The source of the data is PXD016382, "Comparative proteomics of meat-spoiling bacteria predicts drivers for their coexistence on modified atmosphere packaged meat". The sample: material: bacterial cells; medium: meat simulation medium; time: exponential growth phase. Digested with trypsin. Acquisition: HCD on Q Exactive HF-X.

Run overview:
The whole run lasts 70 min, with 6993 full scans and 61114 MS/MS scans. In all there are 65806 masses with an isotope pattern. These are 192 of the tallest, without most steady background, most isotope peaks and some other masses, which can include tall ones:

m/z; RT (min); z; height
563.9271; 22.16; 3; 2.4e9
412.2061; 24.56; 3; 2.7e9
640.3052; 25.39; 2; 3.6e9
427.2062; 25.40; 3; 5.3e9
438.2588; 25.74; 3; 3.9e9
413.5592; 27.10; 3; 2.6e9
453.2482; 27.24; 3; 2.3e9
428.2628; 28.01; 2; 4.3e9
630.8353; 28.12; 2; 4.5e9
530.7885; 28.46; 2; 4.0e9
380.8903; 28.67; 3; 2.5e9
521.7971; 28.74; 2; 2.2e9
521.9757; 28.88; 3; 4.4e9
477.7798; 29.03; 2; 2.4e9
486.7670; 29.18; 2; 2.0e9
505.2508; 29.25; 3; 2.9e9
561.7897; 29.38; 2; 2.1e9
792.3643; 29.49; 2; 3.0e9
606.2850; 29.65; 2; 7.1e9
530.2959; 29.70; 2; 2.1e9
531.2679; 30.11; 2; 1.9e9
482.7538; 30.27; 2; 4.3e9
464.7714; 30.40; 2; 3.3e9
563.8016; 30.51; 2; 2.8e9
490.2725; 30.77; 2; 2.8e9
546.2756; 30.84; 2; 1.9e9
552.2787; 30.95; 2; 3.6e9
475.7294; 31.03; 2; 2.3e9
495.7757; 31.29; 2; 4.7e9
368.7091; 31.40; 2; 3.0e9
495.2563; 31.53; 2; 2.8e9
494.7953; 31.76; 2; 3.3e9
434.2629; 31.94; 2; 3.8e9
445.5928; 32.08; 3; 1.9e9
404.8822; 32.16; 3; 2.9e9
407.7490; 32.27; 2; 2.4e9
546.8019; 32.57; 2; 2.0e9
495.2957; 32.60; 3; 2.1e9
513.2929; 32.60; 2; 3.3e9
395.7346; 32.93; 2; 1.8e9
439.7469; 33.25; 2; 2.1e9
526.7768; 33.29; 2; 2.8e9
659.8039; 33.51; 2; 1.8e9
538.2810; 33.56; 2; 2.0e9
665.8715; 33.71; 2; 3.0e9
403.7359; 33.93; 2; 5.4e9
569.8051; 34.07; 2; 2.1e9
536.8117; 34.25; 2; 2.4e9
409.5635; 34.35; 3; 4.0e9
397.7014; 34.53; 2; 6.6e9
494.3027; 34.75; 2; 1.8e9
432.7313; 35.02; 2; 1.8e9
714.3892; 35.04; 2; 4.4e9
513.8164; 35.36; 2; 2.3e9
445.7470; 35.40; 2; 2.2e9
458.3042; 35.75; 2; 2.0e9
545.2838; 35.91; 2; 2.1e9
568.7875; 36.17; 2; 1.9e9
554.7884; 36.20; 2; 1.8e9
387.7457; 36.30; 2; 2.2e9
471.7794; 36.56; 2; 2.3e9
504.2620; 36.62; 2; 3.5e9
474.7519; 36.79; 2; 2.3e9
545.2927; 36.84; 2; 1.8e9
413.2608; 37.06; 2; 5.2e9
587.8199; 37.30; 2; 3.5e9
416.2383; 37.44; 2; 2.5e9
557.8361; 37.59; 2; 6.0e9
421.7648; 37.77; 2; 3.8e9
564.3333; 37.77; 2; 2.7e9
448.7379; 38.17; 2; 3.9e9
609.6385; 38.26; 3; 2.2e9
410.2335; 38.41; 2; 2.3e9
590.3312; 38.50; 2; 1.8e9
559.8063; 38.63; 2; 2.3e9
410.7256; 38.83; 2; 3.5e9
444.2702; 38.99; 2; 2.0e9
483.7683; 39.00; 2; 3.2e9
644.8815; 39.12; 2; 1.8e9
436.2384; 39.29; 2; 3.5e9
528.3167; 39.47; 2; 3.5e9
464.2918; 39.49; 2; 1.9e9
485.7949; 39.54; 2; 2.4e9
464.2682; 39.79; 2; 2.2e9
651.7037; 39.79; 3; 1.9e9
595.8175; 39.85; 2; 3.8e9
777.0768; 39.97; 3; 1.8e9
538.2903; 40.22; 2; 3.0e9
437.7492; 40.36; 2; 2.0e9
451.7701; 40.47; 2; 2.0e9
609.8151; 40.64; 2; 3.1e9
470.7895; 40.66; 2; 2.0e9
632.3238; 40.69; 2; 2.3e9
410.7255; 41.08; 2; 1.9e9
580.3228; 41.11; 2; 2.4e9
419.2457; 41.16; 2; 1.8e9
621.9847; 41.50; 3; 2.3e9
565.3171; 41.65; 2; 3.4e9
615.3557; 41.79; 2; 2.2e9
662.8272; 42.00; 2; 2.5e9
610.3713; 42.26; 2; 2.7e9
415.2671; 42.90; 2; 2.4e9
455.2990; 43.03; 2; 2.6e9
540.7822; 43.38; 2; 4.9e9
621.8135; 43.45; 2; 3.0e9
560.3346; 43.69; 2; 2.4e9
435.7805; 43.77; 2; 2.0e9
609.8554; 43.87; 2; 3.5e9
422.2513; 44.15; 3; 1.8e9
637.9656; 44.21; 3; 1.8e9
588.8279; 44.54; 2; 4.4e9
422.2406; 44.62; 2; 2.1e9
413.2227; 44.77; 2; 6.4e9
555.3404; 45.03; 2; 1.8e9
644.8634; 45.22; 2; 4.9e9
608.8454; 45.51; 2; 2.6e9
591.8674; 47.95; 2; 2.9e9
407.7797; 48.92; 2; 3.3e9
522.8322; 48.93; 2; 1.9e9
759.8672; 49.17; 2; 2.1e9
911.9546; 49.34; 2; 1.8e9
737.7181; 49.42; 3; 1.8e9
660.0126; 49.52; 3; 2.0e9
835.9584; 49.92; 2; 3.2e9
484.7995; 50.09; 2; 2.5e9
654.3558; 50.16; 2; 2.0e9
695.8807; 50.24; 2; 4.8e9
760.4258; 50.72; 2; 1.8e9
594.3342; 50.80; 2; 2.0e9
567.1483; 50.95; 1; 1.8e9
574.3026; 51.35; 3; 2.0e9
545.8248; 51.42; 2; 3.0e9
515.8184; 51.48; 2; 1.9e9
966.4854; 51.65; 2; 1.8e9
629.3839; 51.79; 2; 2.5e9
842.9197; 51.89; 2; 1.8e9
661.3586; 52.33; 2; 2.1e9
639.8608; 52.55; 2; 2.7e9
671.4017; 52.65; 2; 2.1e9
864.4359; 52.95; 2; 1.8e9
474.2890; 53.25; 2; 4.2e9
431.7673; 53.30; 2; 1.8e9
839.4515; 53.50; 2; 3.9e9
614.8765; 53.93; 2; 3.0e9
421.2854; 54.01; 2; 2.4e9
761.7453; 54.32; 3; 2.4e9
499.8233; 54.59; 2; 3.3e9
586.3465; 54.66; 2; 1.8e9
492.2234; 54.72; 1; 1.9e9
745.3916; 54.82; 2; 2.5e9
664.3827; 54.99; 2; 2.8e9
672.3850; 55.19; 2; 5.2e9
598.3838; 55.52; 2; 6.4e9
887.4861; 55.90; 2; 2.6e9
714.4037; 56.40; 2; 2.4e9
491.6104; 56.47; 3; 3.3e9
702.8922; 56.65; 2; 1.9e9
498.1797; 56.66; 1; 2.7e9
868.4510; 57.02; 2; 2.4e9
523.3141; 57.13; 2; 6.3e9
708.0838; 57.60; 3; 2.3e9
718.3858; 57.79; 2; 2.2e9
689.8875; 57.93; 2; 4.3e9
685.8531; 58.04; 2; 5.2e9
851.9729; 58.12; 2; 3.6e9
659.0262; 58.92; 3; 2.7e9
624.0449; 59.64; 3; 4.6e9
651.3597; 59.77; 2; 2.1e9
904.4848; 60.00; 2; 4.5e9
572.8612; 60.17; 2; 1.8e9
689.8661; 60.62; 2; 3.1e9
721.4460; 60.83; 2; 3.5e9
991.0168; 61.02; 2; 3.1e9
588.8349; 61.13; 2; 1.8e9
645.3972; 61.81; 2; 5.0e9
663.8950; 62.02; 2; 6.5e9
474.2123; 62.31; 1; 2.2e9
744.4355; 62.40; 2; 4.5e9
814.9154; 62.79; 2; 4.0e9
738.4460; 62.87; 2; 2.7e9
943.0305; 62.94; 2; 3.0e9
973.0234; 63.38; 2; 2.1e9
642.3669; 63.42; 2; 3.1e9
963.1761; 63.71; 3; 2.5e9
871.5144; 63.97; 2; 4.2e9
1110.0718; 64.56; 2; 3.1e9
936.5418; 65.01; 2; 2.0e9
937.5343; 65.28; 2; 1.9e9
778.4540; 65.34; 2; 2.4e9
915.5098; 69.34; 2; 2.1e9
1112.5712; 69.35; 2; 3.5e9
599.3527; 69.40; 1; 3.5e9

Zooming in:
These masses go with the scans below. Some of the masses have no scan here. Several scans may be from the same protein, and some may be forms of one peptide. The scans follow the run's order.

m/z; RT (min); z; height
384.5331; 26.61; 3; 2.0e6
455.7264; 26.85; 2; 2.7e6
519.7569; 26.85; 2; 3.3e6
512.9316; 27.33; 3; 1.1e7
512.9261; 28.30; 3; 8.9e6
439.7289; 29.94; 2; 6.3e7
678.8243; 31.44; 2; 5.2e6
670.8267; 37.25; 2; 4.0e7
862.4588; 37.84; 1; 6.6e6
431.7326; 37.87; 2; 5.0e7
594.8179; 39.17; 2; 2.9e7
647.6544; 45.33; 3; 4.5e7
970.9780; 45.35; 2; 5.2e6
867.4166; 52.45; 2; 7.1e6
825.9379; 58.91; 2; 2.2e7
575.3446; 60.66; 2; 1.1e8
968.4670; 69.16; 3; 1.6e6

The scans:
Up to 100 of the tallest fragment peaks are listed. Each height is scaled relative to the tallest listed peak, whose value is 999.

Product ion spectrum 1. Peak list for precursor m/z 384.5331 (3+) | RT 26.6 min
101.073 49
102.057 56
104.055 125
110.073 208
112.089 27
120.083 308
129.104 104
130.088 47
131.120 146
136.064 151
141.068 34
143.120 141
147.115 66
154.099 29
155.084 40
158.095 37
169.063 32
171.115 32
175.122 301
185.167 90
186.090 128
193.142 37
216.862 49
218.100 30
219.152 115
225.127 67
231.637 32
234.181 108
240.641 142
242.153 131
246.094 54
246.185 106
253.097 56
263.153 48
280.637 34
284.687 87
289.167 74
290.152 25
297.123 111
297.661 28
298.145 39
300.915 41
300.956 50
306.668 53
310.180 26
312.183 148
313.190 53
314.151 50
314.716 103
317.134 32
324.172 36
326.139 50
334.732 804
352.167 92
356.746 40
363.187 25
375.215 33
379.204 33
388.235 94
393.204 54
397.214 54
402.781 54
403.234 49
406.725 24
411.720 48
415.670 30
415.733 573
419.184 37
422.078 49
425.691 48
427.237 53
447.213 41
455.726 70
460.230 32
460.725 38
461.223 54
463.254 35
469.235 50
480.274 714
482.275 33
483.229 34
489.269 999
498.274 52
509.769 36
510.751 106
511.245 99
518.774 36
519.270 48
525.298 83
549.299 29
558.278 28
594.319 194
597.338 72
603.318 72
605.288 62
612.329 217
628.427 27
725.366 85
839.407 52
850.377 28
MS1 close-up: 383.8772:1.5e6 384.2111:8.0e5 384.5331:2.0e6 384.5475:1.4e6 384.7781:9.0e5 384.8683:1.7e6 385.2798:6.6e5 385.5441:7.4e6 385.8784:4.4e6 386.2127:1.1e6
Assigned peaks:
y1 175.122
y2 312.183
y4 480.274
y4 2+ 240.641
y5 594.319
y5 2+ 297.661
y6 725.366
y6 2+ 363.187
y7 839.407
y8 2+ 455.726
b2 242.153
b3 313.190
b4 427.237
b5 558.278
y1-NH3 158.095
y8-NH3 2+ 447.213
y9-NH3 2+ 511.245
b2-NH3 225.127
int(QAN) 314.151
int(ANM) 317.134
immonium Q 101.073
immonium M 104.055
immonium H 110.073
immonium R-NH3 112.089
Likeliest peptide: IQANMNPAHR
Conf.: 0.90
Next best: none
Protein: Peptide chain release factor 3 (prfC, A0A2R7ZZD4)

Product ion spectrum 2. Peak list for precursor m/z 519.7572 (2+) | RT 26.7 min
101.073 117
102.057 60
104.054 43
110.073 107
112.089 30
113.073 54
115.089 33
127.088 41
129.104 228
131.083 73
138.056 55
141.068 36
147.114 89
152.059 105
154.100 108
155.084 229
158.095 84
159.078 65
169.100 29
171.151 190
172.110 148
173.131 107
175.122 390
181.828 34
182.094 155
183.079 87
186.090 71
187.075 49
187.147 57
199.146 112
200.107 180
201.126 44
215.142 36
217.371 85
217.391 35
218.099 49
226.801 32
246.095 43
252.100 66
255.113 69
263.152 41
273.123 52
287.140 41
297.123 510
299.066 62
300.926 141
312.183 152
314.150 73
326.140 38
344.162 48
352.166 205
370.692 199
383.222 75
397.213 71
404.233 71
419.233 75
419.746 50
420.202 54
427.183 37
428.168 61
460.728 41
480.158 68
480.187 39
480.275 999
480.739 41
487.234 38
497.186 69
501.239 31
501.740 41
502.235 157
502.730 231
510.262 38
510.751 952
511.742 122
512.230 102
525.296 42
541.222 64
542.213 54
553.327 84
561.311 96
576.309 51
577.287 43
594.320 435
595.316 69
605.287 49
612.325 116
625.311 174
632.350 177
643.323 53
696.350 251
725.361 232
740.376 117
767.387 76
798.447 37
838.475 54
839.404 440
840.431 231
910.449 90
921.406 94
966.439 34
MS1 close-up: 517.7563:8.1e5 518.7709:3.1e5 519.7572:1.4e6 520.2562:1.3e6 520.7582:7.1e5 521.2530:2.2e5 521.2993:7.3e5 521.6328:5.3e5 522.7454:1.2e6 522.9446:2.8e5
Compared with scan 1, the neutral mass is about 113.08 Da lighter. The peaks in common include scan 1's y1, y2, y4, y5, y6 and y7. Moved by the same mass: scan 1's b3 to 200.107 (b2 here), b4 to 314.150 (b3 here).
Assigned peaks:
y1 175.122
y2 312.183
y3 383.222
y4 480.275
y5 594.320
y6 725.361
y7 839.404
y7 2+ 420.202
y8 910.449
b2 200.107
b3 314.150
y1-NH3 158.095
y5-NH3 577.287
b2-H2O 182.094
b2-NH3 183.079
b3-NH3 297.123
b4-H2O 427.183
b4-NH3 428.168
b5-H2O 541.222
b5-NH3 542.213
a1 101.073
a2 172.110
p-H2O 2+ 510.751
int(PA) 169.100
int(AN) 186.090
int(NM-CO) 218.099
int(NM) 246.095
immonium M 104.054
immonium H 110.073
immonium R-NH3 112.089
Likeliest peptide: QANMNPAHR
Conf.: 0.99
Next best: none
Protein: Peptide chain release factor 3 (prfC, A0A2R7ZZD4)

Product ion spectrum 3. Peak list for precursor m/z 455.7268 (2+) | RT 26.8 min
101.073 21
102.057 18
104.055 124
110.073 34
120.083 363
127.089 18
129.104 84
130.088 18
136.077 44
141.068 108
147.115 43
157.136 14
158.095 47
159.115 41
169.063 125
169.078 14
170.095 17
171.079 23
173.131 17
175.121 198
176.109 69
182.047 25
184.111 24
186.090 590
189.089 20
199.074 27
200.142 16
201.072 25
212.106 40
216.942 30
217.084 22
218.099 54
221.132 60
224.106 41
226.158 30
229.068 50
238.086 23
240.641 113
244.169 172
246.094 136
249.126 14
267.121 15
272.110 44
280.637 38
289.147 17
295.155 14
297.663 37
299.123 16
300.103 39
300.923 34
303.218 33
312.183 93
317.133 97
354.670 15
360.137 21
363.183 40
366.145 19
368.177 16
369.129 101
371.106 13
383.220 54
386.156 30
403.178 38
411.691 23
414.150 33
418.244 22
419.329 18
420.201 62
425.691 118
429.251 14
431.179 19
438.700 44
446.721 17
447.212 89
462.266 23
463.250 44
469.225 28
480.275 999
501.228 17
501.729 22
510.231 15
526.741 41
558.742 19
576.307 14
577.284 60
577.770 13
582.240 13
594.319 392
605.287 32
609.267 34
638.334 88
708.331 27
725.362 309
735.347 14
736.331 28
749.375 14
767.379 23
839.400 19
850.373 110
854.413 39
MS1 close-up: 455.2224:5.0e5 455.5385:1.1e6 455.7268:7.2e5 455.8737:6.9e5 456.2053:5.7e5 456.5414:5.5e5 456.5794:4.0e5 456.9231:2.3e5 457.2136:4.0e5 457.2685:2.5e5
Relative to scan 2, this peptide measures about 128.06 Da lighter. The two peak together, so the shorter may have broken off the longer in the ion source. Shared peaks include that scan's y1, y2, y3, y4, y5, y6 and y7. Shifted by that mass: that scan's b3 to 186.090 (b2 here).
Assigned peaks:
y1 175.121
y2 312.183
y3 383.220
y4 480.275
y4 2+ 240.641
y5 594.319
y5 2+ 297.663
y6 725.362
y6 2+ 363.183
y7 839.400
b2 186.090
b3 317.133
b4 431.179
b7 736.331
y2-NH3 295.155
y4-H2O 462.266
y4-NH3 463.250
y5-NH3 2+ 289.147
y6-NH3 708.331
y6-NH3 2+ 354.670
y7-NH3 2+ 411.691
b2-NH3 169.063
b3-H2O 299.123
b3-NH3 300.103
b4-NH3 414.150
b6-NH3 582.240
a2 158.095
a4 403.178
p-H2O 2+ 446.721
p-NH3 2+ 447.212
int(NP-CO) 184.111
int(NP) 212.106
int(NM-CO) 218.099
int(NM) 246.094
int(NMN) 360.137
immonium M 104.055
immonium H 110.073
Likeliest peptide: ANMNPAHR
Conf.: 0.99
Next best: none
Protein: Peptide chain release factor 3 (prfC, A0A2R7ZZD4)

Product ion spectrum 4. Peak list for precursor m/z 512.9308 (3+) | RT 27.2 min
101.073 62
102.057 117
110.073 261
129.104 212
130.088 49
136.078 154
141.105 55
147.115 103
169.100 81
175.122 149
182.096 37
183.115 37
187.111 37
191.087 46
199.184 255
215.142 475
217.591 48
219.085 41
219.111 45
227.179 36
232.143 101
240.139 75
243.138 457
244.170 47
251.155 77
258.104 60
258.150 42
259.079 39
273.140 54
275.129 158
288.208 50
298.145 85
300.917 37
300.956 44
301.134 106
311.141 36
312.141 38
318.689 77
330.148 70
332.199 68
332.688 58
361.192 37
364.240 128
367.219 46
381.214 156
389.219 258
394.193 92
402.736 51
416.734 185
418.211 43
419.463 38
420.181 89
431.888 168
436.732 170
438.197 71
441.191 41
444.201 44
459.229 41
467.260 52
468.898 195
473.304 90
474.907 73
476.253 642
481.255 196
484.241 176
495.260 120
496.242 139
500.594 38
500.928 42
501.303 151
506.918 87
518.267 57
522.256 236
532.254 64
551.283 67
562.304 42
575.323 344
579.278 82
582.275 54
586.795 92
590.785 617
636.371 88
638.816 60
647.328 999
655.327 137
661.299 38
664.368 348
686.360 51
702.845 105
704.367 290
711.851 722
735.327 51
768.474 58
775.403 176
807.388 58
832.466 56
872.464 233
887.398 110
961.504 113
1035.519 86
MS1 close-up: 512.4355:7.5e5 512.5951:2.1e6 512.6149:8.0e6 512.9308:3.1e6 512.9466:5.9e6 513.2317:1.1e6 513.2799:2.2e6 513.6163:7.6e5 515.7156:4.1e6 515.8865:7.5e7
Assigned peaks:
y1 175.122
y3 361.192
y4 418.211
y5 532.254
y6 661.299
y8 887.398
y8 2+ 444.201
y9 2+ 522.256
y10 2+ 590.785
y10 3+ 394.193
y11 2+ 647.328
y11 3+ 431.888
y12 2+ 711.851
b2 243.138
y10-NH3 2+ 582.275
y11-NH3 2+ 638.816
y12-H2O 2+ 702.845
b9-NH3 2+ 551.283
a2 215.142
p-NH3 3+ 506.918
immonium E 102.057
immonium H 110.073
Likeliest peptide: IEIHRPEENGGER picked at isotope +1
Conf.: 0.99
Next best: none
Protein: Peptide chain release factor 3 (prfC, A0A2R7ZZD4)

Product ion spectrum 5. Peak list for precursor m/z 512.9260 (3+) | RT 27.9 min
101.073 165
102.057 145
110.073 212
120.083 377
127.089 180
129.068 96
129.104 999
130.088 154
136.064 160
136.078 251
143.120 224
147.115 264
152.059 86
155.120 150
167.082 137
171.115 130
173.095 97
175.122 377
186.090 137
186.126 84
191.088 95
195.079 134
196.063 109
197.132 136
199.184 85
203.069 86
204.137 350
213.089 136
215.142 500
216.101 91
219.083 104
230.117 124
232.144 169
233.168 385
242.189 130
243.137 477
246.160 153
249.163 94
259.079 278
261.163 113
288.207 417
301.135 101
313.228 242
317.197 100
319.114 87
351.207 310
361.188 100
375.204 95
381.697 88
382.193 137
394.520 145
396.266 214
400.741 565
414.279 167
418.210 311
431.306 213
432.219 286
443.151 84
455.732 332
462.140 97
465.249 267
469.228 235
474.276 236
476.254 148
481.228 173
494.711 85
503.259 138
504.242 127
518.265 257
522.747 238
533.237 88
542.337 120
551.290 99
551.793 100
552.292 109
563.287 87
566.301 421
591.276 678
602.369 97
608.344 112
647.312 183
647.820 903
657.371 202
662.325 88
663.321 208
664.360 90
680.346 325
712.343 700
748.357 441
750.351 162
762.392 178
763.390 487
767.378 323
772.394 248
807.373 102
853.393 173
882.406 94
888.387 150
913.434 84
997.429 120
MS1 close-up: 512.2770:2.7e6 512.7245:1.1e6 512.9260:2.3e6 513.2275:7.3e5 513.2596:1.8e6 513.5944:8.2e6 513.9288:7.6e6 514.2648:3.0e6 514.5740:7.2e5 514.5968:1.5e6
Assigned peaks:
y1 175.122
y3 361.188
y4 418.210
y5 533.237
y8 888.387
y9 2+ 522.747
y10 2+ 591.276
y10 3+ 394.520
y11 2+ 647.820
y11 3+ 432.219
y12 2+ 712.343
b2 243.137
a2 215.142
immonium E 102.057
immonium H 110.073
Likeliest peptide: IEIHRPEEN(+0.98)GGER
Conf.: 0.98
Next best: none
Protein: Peptide chain release factor 3 (prfC, A0A2R7ZZD4)

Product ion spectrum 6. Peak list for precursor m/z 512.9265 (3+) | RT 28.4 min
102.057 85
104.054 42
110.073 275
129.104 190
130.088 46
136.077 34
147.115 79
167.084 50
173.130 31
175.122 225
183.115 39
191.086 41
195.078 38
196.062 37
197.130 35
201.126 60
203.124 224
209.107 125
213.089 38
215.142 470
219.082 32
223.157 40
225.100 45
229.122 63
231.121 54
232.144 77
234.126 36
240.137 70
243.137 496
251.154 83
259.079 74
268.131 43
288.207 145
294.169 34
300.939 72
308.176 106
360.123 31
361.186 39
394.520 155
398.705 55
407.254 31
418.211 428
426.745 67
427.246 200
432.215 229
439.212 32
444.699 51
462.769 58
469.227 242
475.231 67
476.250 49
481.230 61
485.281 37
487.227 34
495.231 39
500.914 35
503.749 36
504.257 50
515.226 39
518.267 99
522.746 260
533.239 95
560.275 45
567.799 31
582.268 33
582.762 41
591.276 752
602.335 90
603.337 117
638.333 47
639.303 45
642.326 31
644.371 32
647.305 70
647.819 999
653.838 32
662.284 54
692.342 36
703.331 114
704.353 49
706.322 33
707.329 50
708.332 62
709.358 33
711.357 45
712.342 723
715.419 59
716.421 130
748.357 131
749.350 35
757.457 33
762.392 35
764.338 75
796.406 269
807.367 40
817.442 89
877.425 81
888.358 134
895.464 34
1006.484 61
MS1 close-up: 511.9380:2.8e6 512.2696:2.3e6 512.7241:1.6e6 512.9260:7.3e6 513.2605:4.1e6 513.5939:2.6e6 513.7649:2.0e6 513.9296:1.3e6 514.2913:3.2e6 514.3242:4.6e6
Same precursor as scan 5 and at about the same time. Shared peaks include that scan's y4, y5, y9 2+, y10 2+, y10 3+, y11 2+, y11 3+ and y12 2+.
Assigned peaks:
y1 175.122
y3 361.186
y4 418.211
y5 533.239
y6 662.284
y8 2+ 444.699
y9 2+ 522.746
y10 2+ 591.276
y10 3+ 394.520
y11 2+ 647.819
y11 3+ 432.215
y12 2+ 712.342
y12 3+ 475.231
b2 243.137
y5-H2O 515.226
y10-H2O 2+ 582.268
y10-NH3 2+ 582.762
y11-NH3 2+ 639.303
y12-H2O 2+ 703.331
a2 215.142
int(IH-CO) 223.157
int(IH) 251.154
int(HR) 294.169
int(IHR) 407.254
immonium E 102.057
immonium H 110.073
Likeliest peptide: IEIHRPEEN(+0.98)GGER
Conf.: 0.99
Next best: none
Protein: Peptide chain release factor 3 (prfC, A0A2R7ZZD4)

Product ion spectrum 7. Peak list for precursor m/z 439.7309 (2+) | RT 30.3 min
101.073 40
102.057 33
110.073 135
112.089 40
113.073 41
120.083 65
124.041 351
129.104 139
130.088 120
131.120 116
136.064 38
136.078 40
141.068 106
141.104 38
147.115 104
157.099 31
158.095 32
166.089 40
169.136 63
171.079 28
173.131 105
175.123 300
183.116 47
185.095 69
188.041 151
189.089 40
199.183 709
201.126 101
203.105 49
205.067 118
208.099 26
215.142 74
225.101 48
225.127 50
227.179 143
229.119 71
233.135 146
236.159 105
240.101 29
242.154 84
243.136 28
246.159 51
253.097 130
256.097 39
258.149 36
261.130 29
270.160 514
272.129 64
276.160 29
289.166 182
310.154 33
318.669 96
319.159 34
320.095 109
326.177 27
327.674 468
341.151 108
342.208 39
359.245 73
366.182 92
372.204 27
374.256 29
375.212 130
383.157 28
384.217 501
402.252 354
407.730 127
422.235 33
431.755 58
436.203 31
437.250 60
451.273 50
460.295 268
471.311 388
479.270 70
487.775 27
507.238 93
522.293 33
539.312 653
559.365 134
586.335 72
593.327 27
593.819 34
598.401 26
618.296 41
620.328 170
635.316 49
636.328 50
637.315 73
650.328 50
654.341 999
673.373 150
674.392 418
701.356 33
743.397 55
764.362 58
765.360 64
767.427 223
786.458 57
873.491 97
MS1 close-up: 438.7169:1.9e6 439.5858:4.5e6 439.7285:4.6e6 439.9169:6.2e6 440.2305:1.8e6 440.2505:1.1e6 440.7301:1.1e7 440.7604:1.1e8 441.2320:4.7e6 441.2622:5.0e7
Assigned peaks:
y1 175.123
y2 246.159
y3 359.245
y4 460.295
y5 559.365
y6 674.392
b2 205.067
b3 320.095
y1-NH3 158.095
b2-CH4SO 141.068
b3-CH4SO 256.097
p-CH4SO 2+ 407.730
immonium R-NH3 112.089
Likeliest peptide: GM(+15.99)DVTLAR
Conf.: 0.90
Next best: none
Protein: Peptide chain release factor 3 (prfC, A0A2R7ZZD4)
Probable co-eluting peptide: IQTTSLSDPAKR [z=3] - b2 242.154, y3 374.256, y4 471.311, y5 586.335, y6 673.373, y7 786.458, y8 873.491

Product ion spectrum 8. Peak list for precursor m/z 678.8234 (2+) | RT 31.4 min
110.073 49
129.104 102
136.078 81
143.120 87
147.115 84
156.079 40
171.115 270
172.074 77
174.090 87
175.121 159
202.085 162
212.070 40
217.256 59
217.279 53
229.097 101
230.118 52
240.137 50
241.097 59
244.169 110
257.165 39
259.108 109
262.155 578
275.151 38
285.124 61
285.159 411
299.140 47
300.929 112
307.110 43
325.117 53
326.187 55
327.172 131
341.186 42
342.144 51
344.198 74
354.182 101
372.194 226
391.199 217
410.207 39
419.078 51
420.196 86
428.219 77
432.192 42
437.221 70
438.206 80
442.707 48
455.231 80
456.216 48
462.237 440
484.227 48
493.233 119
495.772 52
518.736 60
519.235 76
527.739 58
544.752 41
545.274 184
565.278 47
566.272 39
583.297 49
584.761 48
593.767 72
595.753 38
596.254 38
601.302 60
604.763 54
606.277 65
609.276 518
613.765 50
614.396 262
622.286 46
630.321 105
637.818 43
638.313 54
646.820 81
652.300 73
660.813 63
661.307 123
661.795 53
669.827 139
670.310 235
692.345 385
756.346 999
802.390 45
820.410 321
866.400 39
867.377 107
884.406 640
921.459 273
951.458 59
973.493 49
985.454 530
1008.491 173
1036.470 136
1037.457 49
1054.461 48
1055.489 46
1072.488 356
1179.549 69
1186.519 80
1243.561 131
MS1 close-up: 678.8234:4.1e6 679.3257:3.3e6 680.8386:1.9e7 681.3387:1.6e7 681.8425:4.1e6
Assigned peaks:
y1 175.121
y2 262.155
y3 391.199
y4 462.237
y5 609.276
y6 756.346
y7 884.406
y7 2+ 442.707
y8 985.454
y8 2+ 493.233
y9 1072.488
y10 2+ 593.767
y11 1243.561
y11 2+ 622.286
b2 171.115
b3 285.159
b4 372.194
b6 601.302
y5-CH4SO 545.274
y6-CH4SO 692.345
y7-CH4SO 820.410
y7-H2O 866.400
y7-NH3 867.377
y8-CH4SO 921.459
y8-H2O 2+ 484.227
y9-CH4SO 1008.491
y9-H2O 2+ 527.739
y10-H2O 2+ 584.761
y11-CH4SO 1179.549
y11-NH3 2+ 613.765
b4-H2O 354.182
b5-H2O 455.231
b5-NH3 456.216
b6-H2O 583.297
a2 143.120
a3 257.165
a4 344.198
p-CH4SO 2+ 646.820
p-NH3 2+ 670.310
int(GN) 172.074
int(NS-CO) 174.090
int(NS) 202.085
int(TQ) 230.118
int(GNS-H2O) 241.097
int(GNS) 259.108
Likeliest peptide: LGNSTQFM(+15.99)AESR
Conf.: 0.99
Next best: none
Protein: Peptide chain release factor 3 (prfC, A0A2R7ZZD4)

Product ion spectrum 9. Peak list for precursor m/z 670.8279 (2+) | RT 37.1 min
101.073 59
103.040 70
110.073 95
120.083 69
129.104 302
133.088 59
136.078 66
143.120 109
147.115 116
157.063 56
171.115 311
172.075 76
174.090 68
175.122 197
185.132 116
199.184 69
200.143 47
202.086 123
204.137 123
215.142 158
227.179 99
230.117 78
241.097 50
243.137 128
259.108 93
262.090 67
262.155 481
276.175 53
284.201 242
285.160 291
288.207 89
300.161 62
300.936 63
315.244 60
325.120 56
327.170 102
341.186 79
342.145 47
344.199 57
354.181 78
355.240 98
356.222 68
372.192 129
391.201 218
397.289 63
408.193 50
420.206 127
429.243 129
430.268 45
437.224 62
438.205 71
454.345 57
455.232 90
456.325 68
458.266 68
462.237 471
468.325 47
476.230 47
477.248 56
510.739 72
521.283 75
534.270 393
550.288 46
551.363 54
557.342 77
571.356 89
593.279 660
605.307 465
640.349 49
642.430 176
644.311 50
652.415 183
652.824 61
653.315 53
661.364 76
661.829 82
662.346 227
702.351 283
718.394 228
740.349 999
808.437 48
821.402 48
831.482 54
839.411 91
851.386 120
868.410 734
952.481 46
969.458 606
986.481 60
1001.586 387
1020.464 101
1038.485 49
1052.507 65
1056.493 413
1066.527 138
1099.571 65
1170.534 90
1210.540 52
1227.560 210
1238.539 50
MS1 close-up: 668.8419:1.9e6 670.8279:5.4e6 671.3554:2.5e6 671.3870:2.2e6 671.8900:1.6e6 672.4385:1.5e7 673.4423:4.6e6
Relative to scan 8, the neutral mass is about 15.99 Da lighter. Recurring here: that scan's b2, b3, b4, y1, y2, y3 and y4. Moved by the same mass: scan 8's y5 to 593.279, y6 to 740.349, y7 to 868.410, y8 to 969.458, y9 to 1056.493.
Assigned peaks:
y1 175.122
y2 262.155
y3 391.201
y4 462.237
y5 593.279
y6 740.349
y7 868.410
y8 969.458
y9 1056.493
y10 1170.534
y11 1227.560
b2 171.115
b3 285.160
b4 372.192
y7-NH3 851.386
y8-H2O 2+ 476.230
y9-H2O 1038.485
y11-NH3 1210.540
b4-H2O 354.181
b5-H2O 455.232
a2 143.120
a4 344.199
int(GN) 172.075
int(NS-CO) 174.090
int(NS) 202.086
int(TQ) 230.117
int(GNS-H2O) 241.097
int(GNS) 259.108
immonium Q 101.073
immonium F 120.083
Likeliest peptide: LGNSTQFMAESR
Conf.: 0.99
Next best: none
Protein: Peptide chain release factor 3 (prfC, A0A2R7ZZD4)

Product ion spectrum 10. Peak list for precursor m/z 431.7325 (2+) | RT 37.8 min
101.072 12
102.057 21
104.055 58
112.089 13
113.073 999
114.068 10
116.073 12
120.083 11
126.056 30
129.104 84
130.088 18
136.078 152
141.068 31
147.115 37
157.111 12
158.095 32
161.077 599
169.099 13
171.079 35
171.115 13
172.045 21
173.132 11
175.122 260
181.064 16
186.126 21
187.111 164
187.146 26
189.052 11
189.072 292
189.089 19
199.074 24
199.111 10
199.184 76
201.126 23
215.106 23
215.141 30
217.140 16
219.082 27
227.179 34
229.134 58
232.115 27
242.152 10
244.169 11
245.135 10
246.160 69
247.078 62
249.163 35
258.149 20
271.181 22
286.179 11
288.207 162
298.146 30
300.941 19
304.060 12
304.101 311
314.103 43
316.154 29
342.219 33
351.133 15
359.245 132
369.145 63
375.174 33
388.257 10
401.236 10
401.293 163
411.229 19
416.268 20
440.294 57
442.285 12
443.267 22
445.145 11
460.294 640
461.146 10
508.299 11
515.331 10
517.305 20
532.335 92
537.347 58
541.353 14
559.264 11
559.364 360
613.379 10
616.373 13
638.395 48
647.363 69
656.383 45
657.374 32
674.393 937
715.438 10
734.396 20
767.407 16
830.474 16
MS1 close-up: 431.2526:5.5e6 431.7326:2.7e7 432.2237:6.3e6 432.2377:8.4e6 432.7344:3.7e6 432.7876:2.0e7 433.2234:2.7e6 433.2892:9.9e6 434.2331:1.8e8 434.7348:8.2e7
Compared with scan 7, the neutral mass is about 16.00 Da lighter. Shared peaks include that scan's y1, y2, y3, y4, y5 and y6. Shifted by that mass: scan 7's b2 to 189.072, b3 to 304.101.
Assigned peaks:
y1 175.122
y2 246.160
y3 359.245
y4 460.294
y5 559.364
y6 674.393
b2 189.072
b3 304.101
y1-H2O 157.111
y1-NH3 158.095
y2-NH3 229.134
y3-NH3 342.219
y4-H2O 442.285
y4-NH3 443.267
y5-H2O 541.353
y5-H2O 2+ 271.181
y6-H2O 656.383
a2 161.077
int(VT-CO) 173.132
int(DV-CO) 187.111
int(TL-CO) 187.146
int(VT) 201.126
int(DV) 215.106
int(TL) 215.141
int(MD-CO) 219.082
int(MD) 247.078
int(TLA) 286.179
int(DVT-H2O) 298.146
int(DVT) 316.154
immonium M 104.055
immonium R-NH3 112.089
Likeliest peptide: GMDVTLAR
Conf.: 0.99
Next best: none
Protein: Peptide chain release factor 3 (prfC, A0A2R7ZZD4)
Probable co-eluting peptide: ESDMILR [z=2] - y2 288.207, y3 401.293, y4 532.335, y5 647.363, y6 734.396

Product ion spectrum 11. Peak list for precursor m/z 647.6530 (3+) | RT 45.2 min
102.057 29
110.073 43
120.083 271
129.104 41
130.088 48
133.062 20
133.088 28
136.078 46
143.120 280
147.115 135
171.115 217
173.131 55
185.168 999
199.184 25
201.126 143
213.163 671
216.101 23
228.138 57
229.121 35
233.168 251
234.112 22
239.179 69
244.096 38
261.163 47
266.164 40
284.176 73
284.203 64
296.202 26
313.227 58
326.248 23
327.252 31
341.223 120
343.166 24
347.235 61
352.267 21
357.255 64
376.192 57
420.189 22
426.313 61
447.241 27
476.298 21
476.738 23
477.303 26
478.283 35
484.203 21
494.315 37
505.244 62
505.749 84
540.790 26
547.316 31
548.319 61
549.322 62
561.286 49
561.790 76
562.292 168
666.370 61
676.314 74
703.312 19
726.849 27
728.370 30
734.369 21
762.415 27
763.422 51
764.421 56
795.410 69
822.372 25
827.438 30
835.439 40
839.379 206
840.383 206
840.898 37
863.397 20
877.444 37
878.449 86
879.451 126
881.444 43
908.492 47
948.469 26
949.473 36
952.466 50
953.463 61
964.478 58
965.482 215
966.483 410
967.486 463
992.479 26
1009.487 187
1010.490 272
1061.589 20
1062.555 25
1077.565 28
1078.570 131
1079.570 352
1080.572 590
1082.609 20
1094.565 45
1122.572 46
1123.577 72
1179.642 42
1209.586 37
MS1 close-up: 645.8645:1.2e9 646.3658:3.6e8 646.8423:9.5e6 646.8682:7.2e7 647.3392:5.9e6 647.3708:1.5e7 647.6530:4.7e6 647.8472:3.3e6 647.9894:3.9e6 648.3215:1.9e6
Assigned peaks:
y1 147.115
y3 357.255
y4 494.315
y6 666.370
y7 795.410
y8 908.492
y10 1094.565
y11 1209.586
y13 2+ 726.849
y15 2+ 840.898
b2 261.163
b3 376.192
y1-H2O 129.104
y1-NH3 130.088
a2 233.168
immonium E 102.057
immonium H 110.073
immonium F 120.083
Likeliest peptide: FIDLNEDGEIEGDHPIK
Conf.: 0.90
Next best: none
Protein: Peptide chain release factor 3 (prfC, A0A2R7ZZD4)

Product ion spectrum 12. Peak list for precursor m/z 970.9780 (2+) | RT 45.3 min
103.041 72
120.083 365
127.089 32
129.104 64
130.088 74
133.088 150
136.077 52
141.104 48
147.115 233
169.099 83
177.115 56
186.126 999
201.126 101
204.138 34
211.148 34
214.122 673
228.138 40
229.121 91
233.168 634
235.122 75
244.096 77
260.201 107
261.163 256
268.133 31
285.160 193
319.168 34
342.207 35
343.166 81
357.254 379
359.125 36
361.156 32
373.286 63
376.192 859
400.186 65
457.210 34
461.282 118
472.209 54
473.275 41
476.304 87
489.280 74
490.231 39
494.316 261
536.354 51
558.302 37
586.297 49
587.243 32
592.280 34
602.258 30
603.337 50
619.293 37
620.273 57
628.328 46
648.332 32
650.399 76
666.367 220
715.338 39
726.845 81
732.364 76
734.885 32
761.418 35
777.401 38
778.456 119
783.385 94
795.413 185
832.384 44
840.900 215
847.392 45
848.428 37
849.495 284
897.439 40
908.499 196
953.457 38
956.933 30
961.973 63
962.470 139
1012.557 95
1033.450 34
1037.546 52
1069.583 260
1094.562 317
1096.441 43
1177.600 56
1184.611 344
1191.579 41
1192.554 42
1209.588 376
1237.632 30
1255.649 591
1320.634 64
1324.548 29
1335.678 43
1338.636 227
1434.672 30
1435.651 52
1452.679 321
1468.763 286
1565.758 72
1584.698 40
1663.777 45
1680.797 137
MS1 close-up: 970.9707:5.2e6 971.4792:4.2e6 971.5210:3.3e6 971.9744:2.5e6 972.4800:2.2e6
Same neutral mass as scan 11, at another charge and at about the same time. Recurring here: that scan's y4, y6, y7, y8, y10, y11, y13 2+ and y15 2+.
Assigned peaks:
y1 147.115
y2 260.201
y3 357.254
y4 494.316
y6 666.367
y7 795.413
y8 908.499
y9 1037.546
y10 1094.562
y11 1209.588
y12 1338.636
y13 1452.679
y13 2+ 726.845
y14 1565.758
y14 2+ 783.385
y15 1680.797
y15 2+ 840.900
y16 2+ 897.439
b2 261.163
b3 376.192
b4 489.280
b6 732.364
b7 847.392
b9 1033.450
b14 1584.698
y1-H2O 129.104
y1-NH3 130.088
y4-H2O 476.304
y7-H2O 777.401
y11-H2O 1191.579
y11-NH3 1192.554
y12-H2O 1320.634
y13-H2O 1434.672
y13-NH3 1435.651
y15-NH3 1663.777
y15-NH3 2+ 832.384
b5-NH3 586.297
b6-NH3 715.338
a2 233.168
a4 461.282
p-H2O 2+ 961.973
p-NH3 2+ 962.470
int(ID-CO) 201.126
int(PI) 211.148
int(LN) 228.138
int(ID) 229.121
int(HP) 235.122
int(NE) 244.096
int(IDL) 342.207
int(DLN) 343.166
int(NED) 359.125
int(DLNE) 472.209
immonium F 120.083
Likeliest peptide: FIDLNEDGEIEGDHPIK
Conf.: 0.99
Next best: none
Protein: Peptide chain release factor 3 (prfC, A0A2R7ZZD4)

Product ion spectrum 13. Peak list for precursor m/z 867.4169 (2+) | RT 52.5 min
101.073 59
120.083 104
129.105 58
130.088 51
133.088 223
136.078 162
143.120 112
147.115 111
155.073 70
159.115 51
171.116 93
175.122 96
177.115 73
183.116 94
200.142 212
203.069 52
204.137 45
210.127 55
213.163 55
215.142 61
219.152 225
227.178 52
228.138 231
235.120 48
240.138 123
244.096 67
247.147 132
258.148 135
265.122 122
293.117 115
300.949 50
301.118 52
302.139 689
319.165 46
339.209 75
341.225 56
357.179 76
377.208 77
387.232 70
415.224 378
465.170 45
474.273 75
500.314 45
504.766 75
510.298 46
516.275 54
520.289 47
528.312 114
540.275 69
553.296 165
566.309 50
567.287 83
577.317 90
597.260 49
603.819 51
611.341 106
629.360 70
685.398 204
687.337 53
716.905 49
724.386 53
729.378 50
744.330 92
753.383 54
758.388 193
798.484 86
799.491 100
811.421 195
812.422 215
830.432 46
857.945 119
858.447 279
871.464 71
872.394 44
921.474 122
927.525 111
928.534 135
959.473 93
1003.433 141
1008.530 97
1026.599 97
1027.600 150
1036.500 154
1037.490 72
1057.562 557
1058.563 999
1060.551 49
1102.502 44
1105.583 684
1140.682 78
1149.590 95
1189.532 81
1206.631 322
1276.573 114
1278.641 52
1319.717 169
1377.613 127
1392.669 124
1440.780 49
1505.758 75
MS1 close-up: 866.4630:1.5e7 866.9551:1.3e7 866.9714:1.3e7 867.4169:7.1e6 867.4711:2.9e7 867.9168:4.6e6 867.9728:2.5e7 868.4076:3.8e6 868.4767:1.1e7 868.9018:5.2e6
Assigned peaks:
y1 147.115
y2 204.137
y3 319.165
y5 597.260
y6 744.330
y7 872.394
y8 1003.433
y9 1102.502
y10 1189.532
y11 1276.573
y12 1377.613
b2 171.116
b3 258.148
y1-H2O 129.105
y1-NH3 130.088
y3-NH3 302.139
b3-H2O 240.138
b4-H2O 339.209
a2 143.120
immonium Q 101.073
immonium F 120.083
immonium Y 136.078
Likeliest peptide: GISVTSSVMQFDYDGK
Conf.: 0.99
Next best: none
Protein: Peptide chain release factor 3 (prfC, A0A2R7ZZD4)
Probable co-eluting peptide: SDVLLTPHIAFYTEK [z=2] - b2 203.069, y3 377.208, b4 415.224, b5 528.312, y4 540.275, b6 629.360, y7 871.464, y8 1008.530, y9 1105.583, y10 1206.631, y11 1319.717

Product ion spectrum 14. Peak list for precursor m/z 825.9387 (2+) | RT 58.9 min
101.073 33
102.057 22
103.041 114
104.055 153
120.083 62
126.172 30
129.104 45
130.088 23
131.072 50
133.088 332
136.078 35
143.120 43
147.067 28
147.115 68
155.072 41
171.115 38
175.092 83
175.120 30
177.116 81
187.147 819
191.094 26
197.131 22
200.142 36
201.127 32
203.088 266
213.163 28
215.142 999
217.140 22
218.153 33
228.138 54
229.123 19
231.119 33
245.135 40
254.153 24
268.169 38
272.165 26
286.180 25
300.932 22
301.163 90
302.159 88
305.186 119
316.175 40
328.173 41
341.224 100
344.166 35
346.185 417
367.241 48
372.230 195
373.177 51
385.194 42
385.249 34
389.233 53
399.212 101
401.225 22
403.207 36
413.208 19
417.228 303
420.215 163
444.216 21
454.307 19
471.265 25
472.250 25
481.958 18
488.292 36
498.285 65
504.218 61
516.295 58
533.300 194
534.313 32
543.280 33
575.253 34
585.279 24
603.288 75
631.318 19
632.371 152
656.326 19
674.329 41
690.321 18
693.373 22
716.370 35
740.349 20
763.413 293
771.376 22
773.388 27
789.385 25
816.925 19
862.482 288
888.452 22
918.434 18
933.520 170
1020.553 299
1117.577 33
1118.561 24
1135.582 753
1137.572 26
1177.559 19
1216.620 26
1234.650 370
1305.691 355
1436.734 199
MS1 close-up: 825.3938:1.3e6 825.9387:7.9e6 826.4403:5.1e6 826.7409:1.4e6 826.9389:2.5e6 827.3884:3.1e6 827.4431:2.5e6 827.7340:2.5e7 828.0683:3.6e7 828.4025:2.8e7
Assigned peaks:
y1 147.115
y2 218.153
y3 305.186
y4 420.215
y5 533.300
y6 632.371
y7 763.413
y8 862.482
y9 933.520
y10 1020.553
y11 1135.582
y12 1234.650
y13 1305.691
y14 1436.734
b2 215.142
b3 346.185
b5 516.295
b6 631.318
b8 789.385
y1-H2O 129.104
y1-NH3 130.088
y2-H2O 200.142
y2-NH3 201.127
y11-H2O 1117.577
b2-H2O 197.131
b3-H2O 328.173
b4-H2O 399.212
b5-H2O 498.285
b8-H2O 771.376
a2 187.147
p-H2O 2+ 816.925
int(AV-CO) 143.120
int(AV) 171.115
int(MA-CO) 175.092
int(MA) 203.088
int(VI) 213.163
int(LM-CO) 217.140
int(ID) 229.123
int(VM) 231.119
int(LM) 245.135
int(MAV) 302.159
int(LMA) 316.175
int(AVDS) 373.177
int(AVMV) 401.225
immonium M 104.055
Likeliest peptide: TLMAVDSAVMVIDSAK
Conf.: 0.99
Next best: none
Protein: Peptide chain release factor 3 (prfC, A0A2R7ZZD4)

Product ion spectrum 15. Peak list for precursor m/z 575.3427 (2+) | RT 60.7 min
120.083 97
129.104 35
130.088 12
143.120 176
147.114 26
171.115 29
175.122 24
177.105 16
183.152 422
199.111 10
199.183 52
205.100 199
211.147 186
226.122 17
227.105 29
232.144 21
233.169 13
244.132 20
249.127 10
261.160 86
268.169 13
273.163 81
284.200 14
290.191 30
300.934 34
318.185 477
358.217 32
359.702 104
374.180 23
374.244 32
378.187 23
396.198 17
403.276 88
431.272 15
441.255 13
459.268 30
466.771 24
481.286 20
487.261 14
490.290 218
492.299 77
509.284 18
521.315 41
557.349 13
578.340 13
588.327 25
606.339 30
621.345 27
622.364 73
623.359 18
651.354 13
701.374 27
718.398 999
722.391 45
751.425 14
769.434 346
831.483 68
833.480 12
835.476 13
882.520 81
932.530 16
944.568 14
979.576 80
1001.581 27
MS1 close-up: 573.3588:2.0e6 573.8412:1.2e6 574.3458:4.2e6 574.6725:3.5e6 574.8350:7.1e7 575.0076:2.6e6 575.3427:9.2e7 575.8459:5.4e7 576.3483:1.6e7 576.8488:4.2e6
Assigned peaks:
y1 147.114
y2 261.160
y3 374.244
y4 521.315
y5 622.364
y6 769.434
y7 882.520
y8 979.576
y8 2+ 490.290
b2 171.115
b3 268.169
y1-H2O 129.104
y1-NH3 130.088
y2-NH3 244.132
y6-H2O 751.425
y8-H2O 2+ 481.286
a2 143.120
int(PIF) 358.217
int(FTF-H2O) 378.187
int(FTF) 396.198
int(PIFT) 459.268
int(IFTF) 509.284
int(PIFTF) 606.339
immonium F 120.083
Likeliest peptide: GIPIFTFINK
Conf.: 0.99
Next best: none
Protein: Peptide chain release factor 3 (prfC, A0A2R7ZZD4)

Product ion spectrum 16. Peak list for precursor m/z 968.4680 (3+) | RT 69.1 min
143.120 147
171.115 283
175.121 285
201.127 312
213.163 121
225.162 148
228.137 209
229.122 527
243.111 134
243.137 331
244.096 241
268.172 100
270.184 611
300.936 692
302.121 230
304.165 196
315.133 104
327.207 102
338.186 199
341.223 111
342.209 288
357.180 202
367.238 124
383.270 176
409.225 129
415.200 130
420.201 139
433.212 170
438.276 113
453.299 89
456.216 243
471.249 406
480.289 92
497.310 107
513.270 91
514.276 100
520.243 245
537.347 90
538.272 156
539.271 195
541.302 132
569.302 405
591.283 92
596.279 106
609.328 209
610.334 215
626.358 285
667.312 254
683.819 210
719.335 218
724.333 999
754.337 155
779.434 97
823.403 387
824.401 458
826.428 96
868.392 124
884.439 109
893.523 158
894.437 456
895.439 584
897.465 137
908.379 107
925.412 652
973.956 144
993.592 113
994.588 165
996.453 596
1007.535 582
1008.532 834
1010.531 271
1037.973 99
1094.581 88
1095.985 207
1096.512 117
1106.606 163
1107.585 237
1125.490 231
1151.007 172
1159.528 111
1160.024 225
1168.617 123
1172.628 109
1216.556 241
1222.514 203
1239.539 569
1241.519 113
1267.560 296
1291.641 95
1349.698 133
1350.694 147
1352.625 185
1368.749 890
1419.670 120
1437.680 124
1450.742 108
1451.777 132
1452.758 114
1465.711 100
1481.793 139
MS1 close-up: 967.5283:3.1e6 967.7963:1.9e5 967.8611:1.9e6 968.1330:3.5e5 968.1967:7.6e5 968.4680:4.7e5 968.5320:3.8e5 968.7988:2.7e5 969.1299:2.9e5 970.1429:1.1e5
Assigned peaks:
y1 175.121
y2 304.165
y4 520.243
y5 667.312
y6 754.337
y7 868.392
y8 925.412
y9 996.453
y10 1125.490
y11 1239.539
y12 1352.625
y13 1465.711
y24 3+ 895.439
b4 433.212
b5 596.279
b11 1267.560
b13 1437.680
y8-NH3 908.379
y11-NH3 1222.514
b3-H2O 302.121
b4-H2O 415.200
b13-H2O 1419.670
int(AGN) 243.111
int(DQA) 315.133
int(LLN) 341.223
int(LNE) 357.180
Likeliest peptide: MSTLYDQALEDVALLNEAGNSFSEER picked at isotope +1
Conf.: 0.99
Next best: none
Protein: Peptide chain release factor 3 (prfC, A0A2R7ZZD4)

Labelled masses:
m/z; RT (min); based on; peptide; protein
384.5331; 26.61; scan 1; IQANMNPAHR; prfC
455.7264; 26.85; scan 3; ANMNPAHR; prfC
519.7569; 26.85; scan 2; QANMNPAHR; prfC
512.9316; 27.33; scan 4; IEIHRPEENGGER picked at isotope +1; prfC
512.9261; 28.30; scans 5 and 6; IEIHRPEEN(+0.98)GGER; prfC
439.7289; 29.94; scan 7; GM(+15.99)DVTLAR; prfC
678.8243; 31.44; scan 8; LGNSTQFM(+15.99)AESR; prfC
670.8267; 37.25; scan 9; LGNSTQFMAESR; prfC
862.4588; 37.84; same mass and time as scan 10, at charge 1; GMDVTLAR; prfC
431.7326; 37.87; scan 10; GMDVTLAR; prfC
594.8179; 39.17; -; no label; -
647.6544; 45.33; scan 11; FIDLNEDGEIEGDHPIK; prfC
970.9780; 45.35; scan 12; FIDLNEDGEIEGDHPIK; prfC
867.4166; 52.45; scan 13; GISVTSSVMQFDYDGK; prfC
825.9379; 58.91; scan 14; TLMAVDSAVMVIDSAK; prfC
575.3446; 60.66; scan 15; GIPIFTFINK; prfC
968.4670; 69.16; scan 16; MSTLYDQALEDVALLNEAGNSFSEER picked at isotope +1; prfC

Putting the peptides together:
- Scans 1, 2, 3, 4, 5, 6, 7, 8, 9, 10, 11, 12, 13, 14, 15 and 16: 11 peptides of Peptide chain release factor 3 (prfC, A0A2R7ZZD4). These scans cover residues 66-81, 101-116, 133-142, 189-244, 303-312, 328-335 and 342-353 of its 525 residues.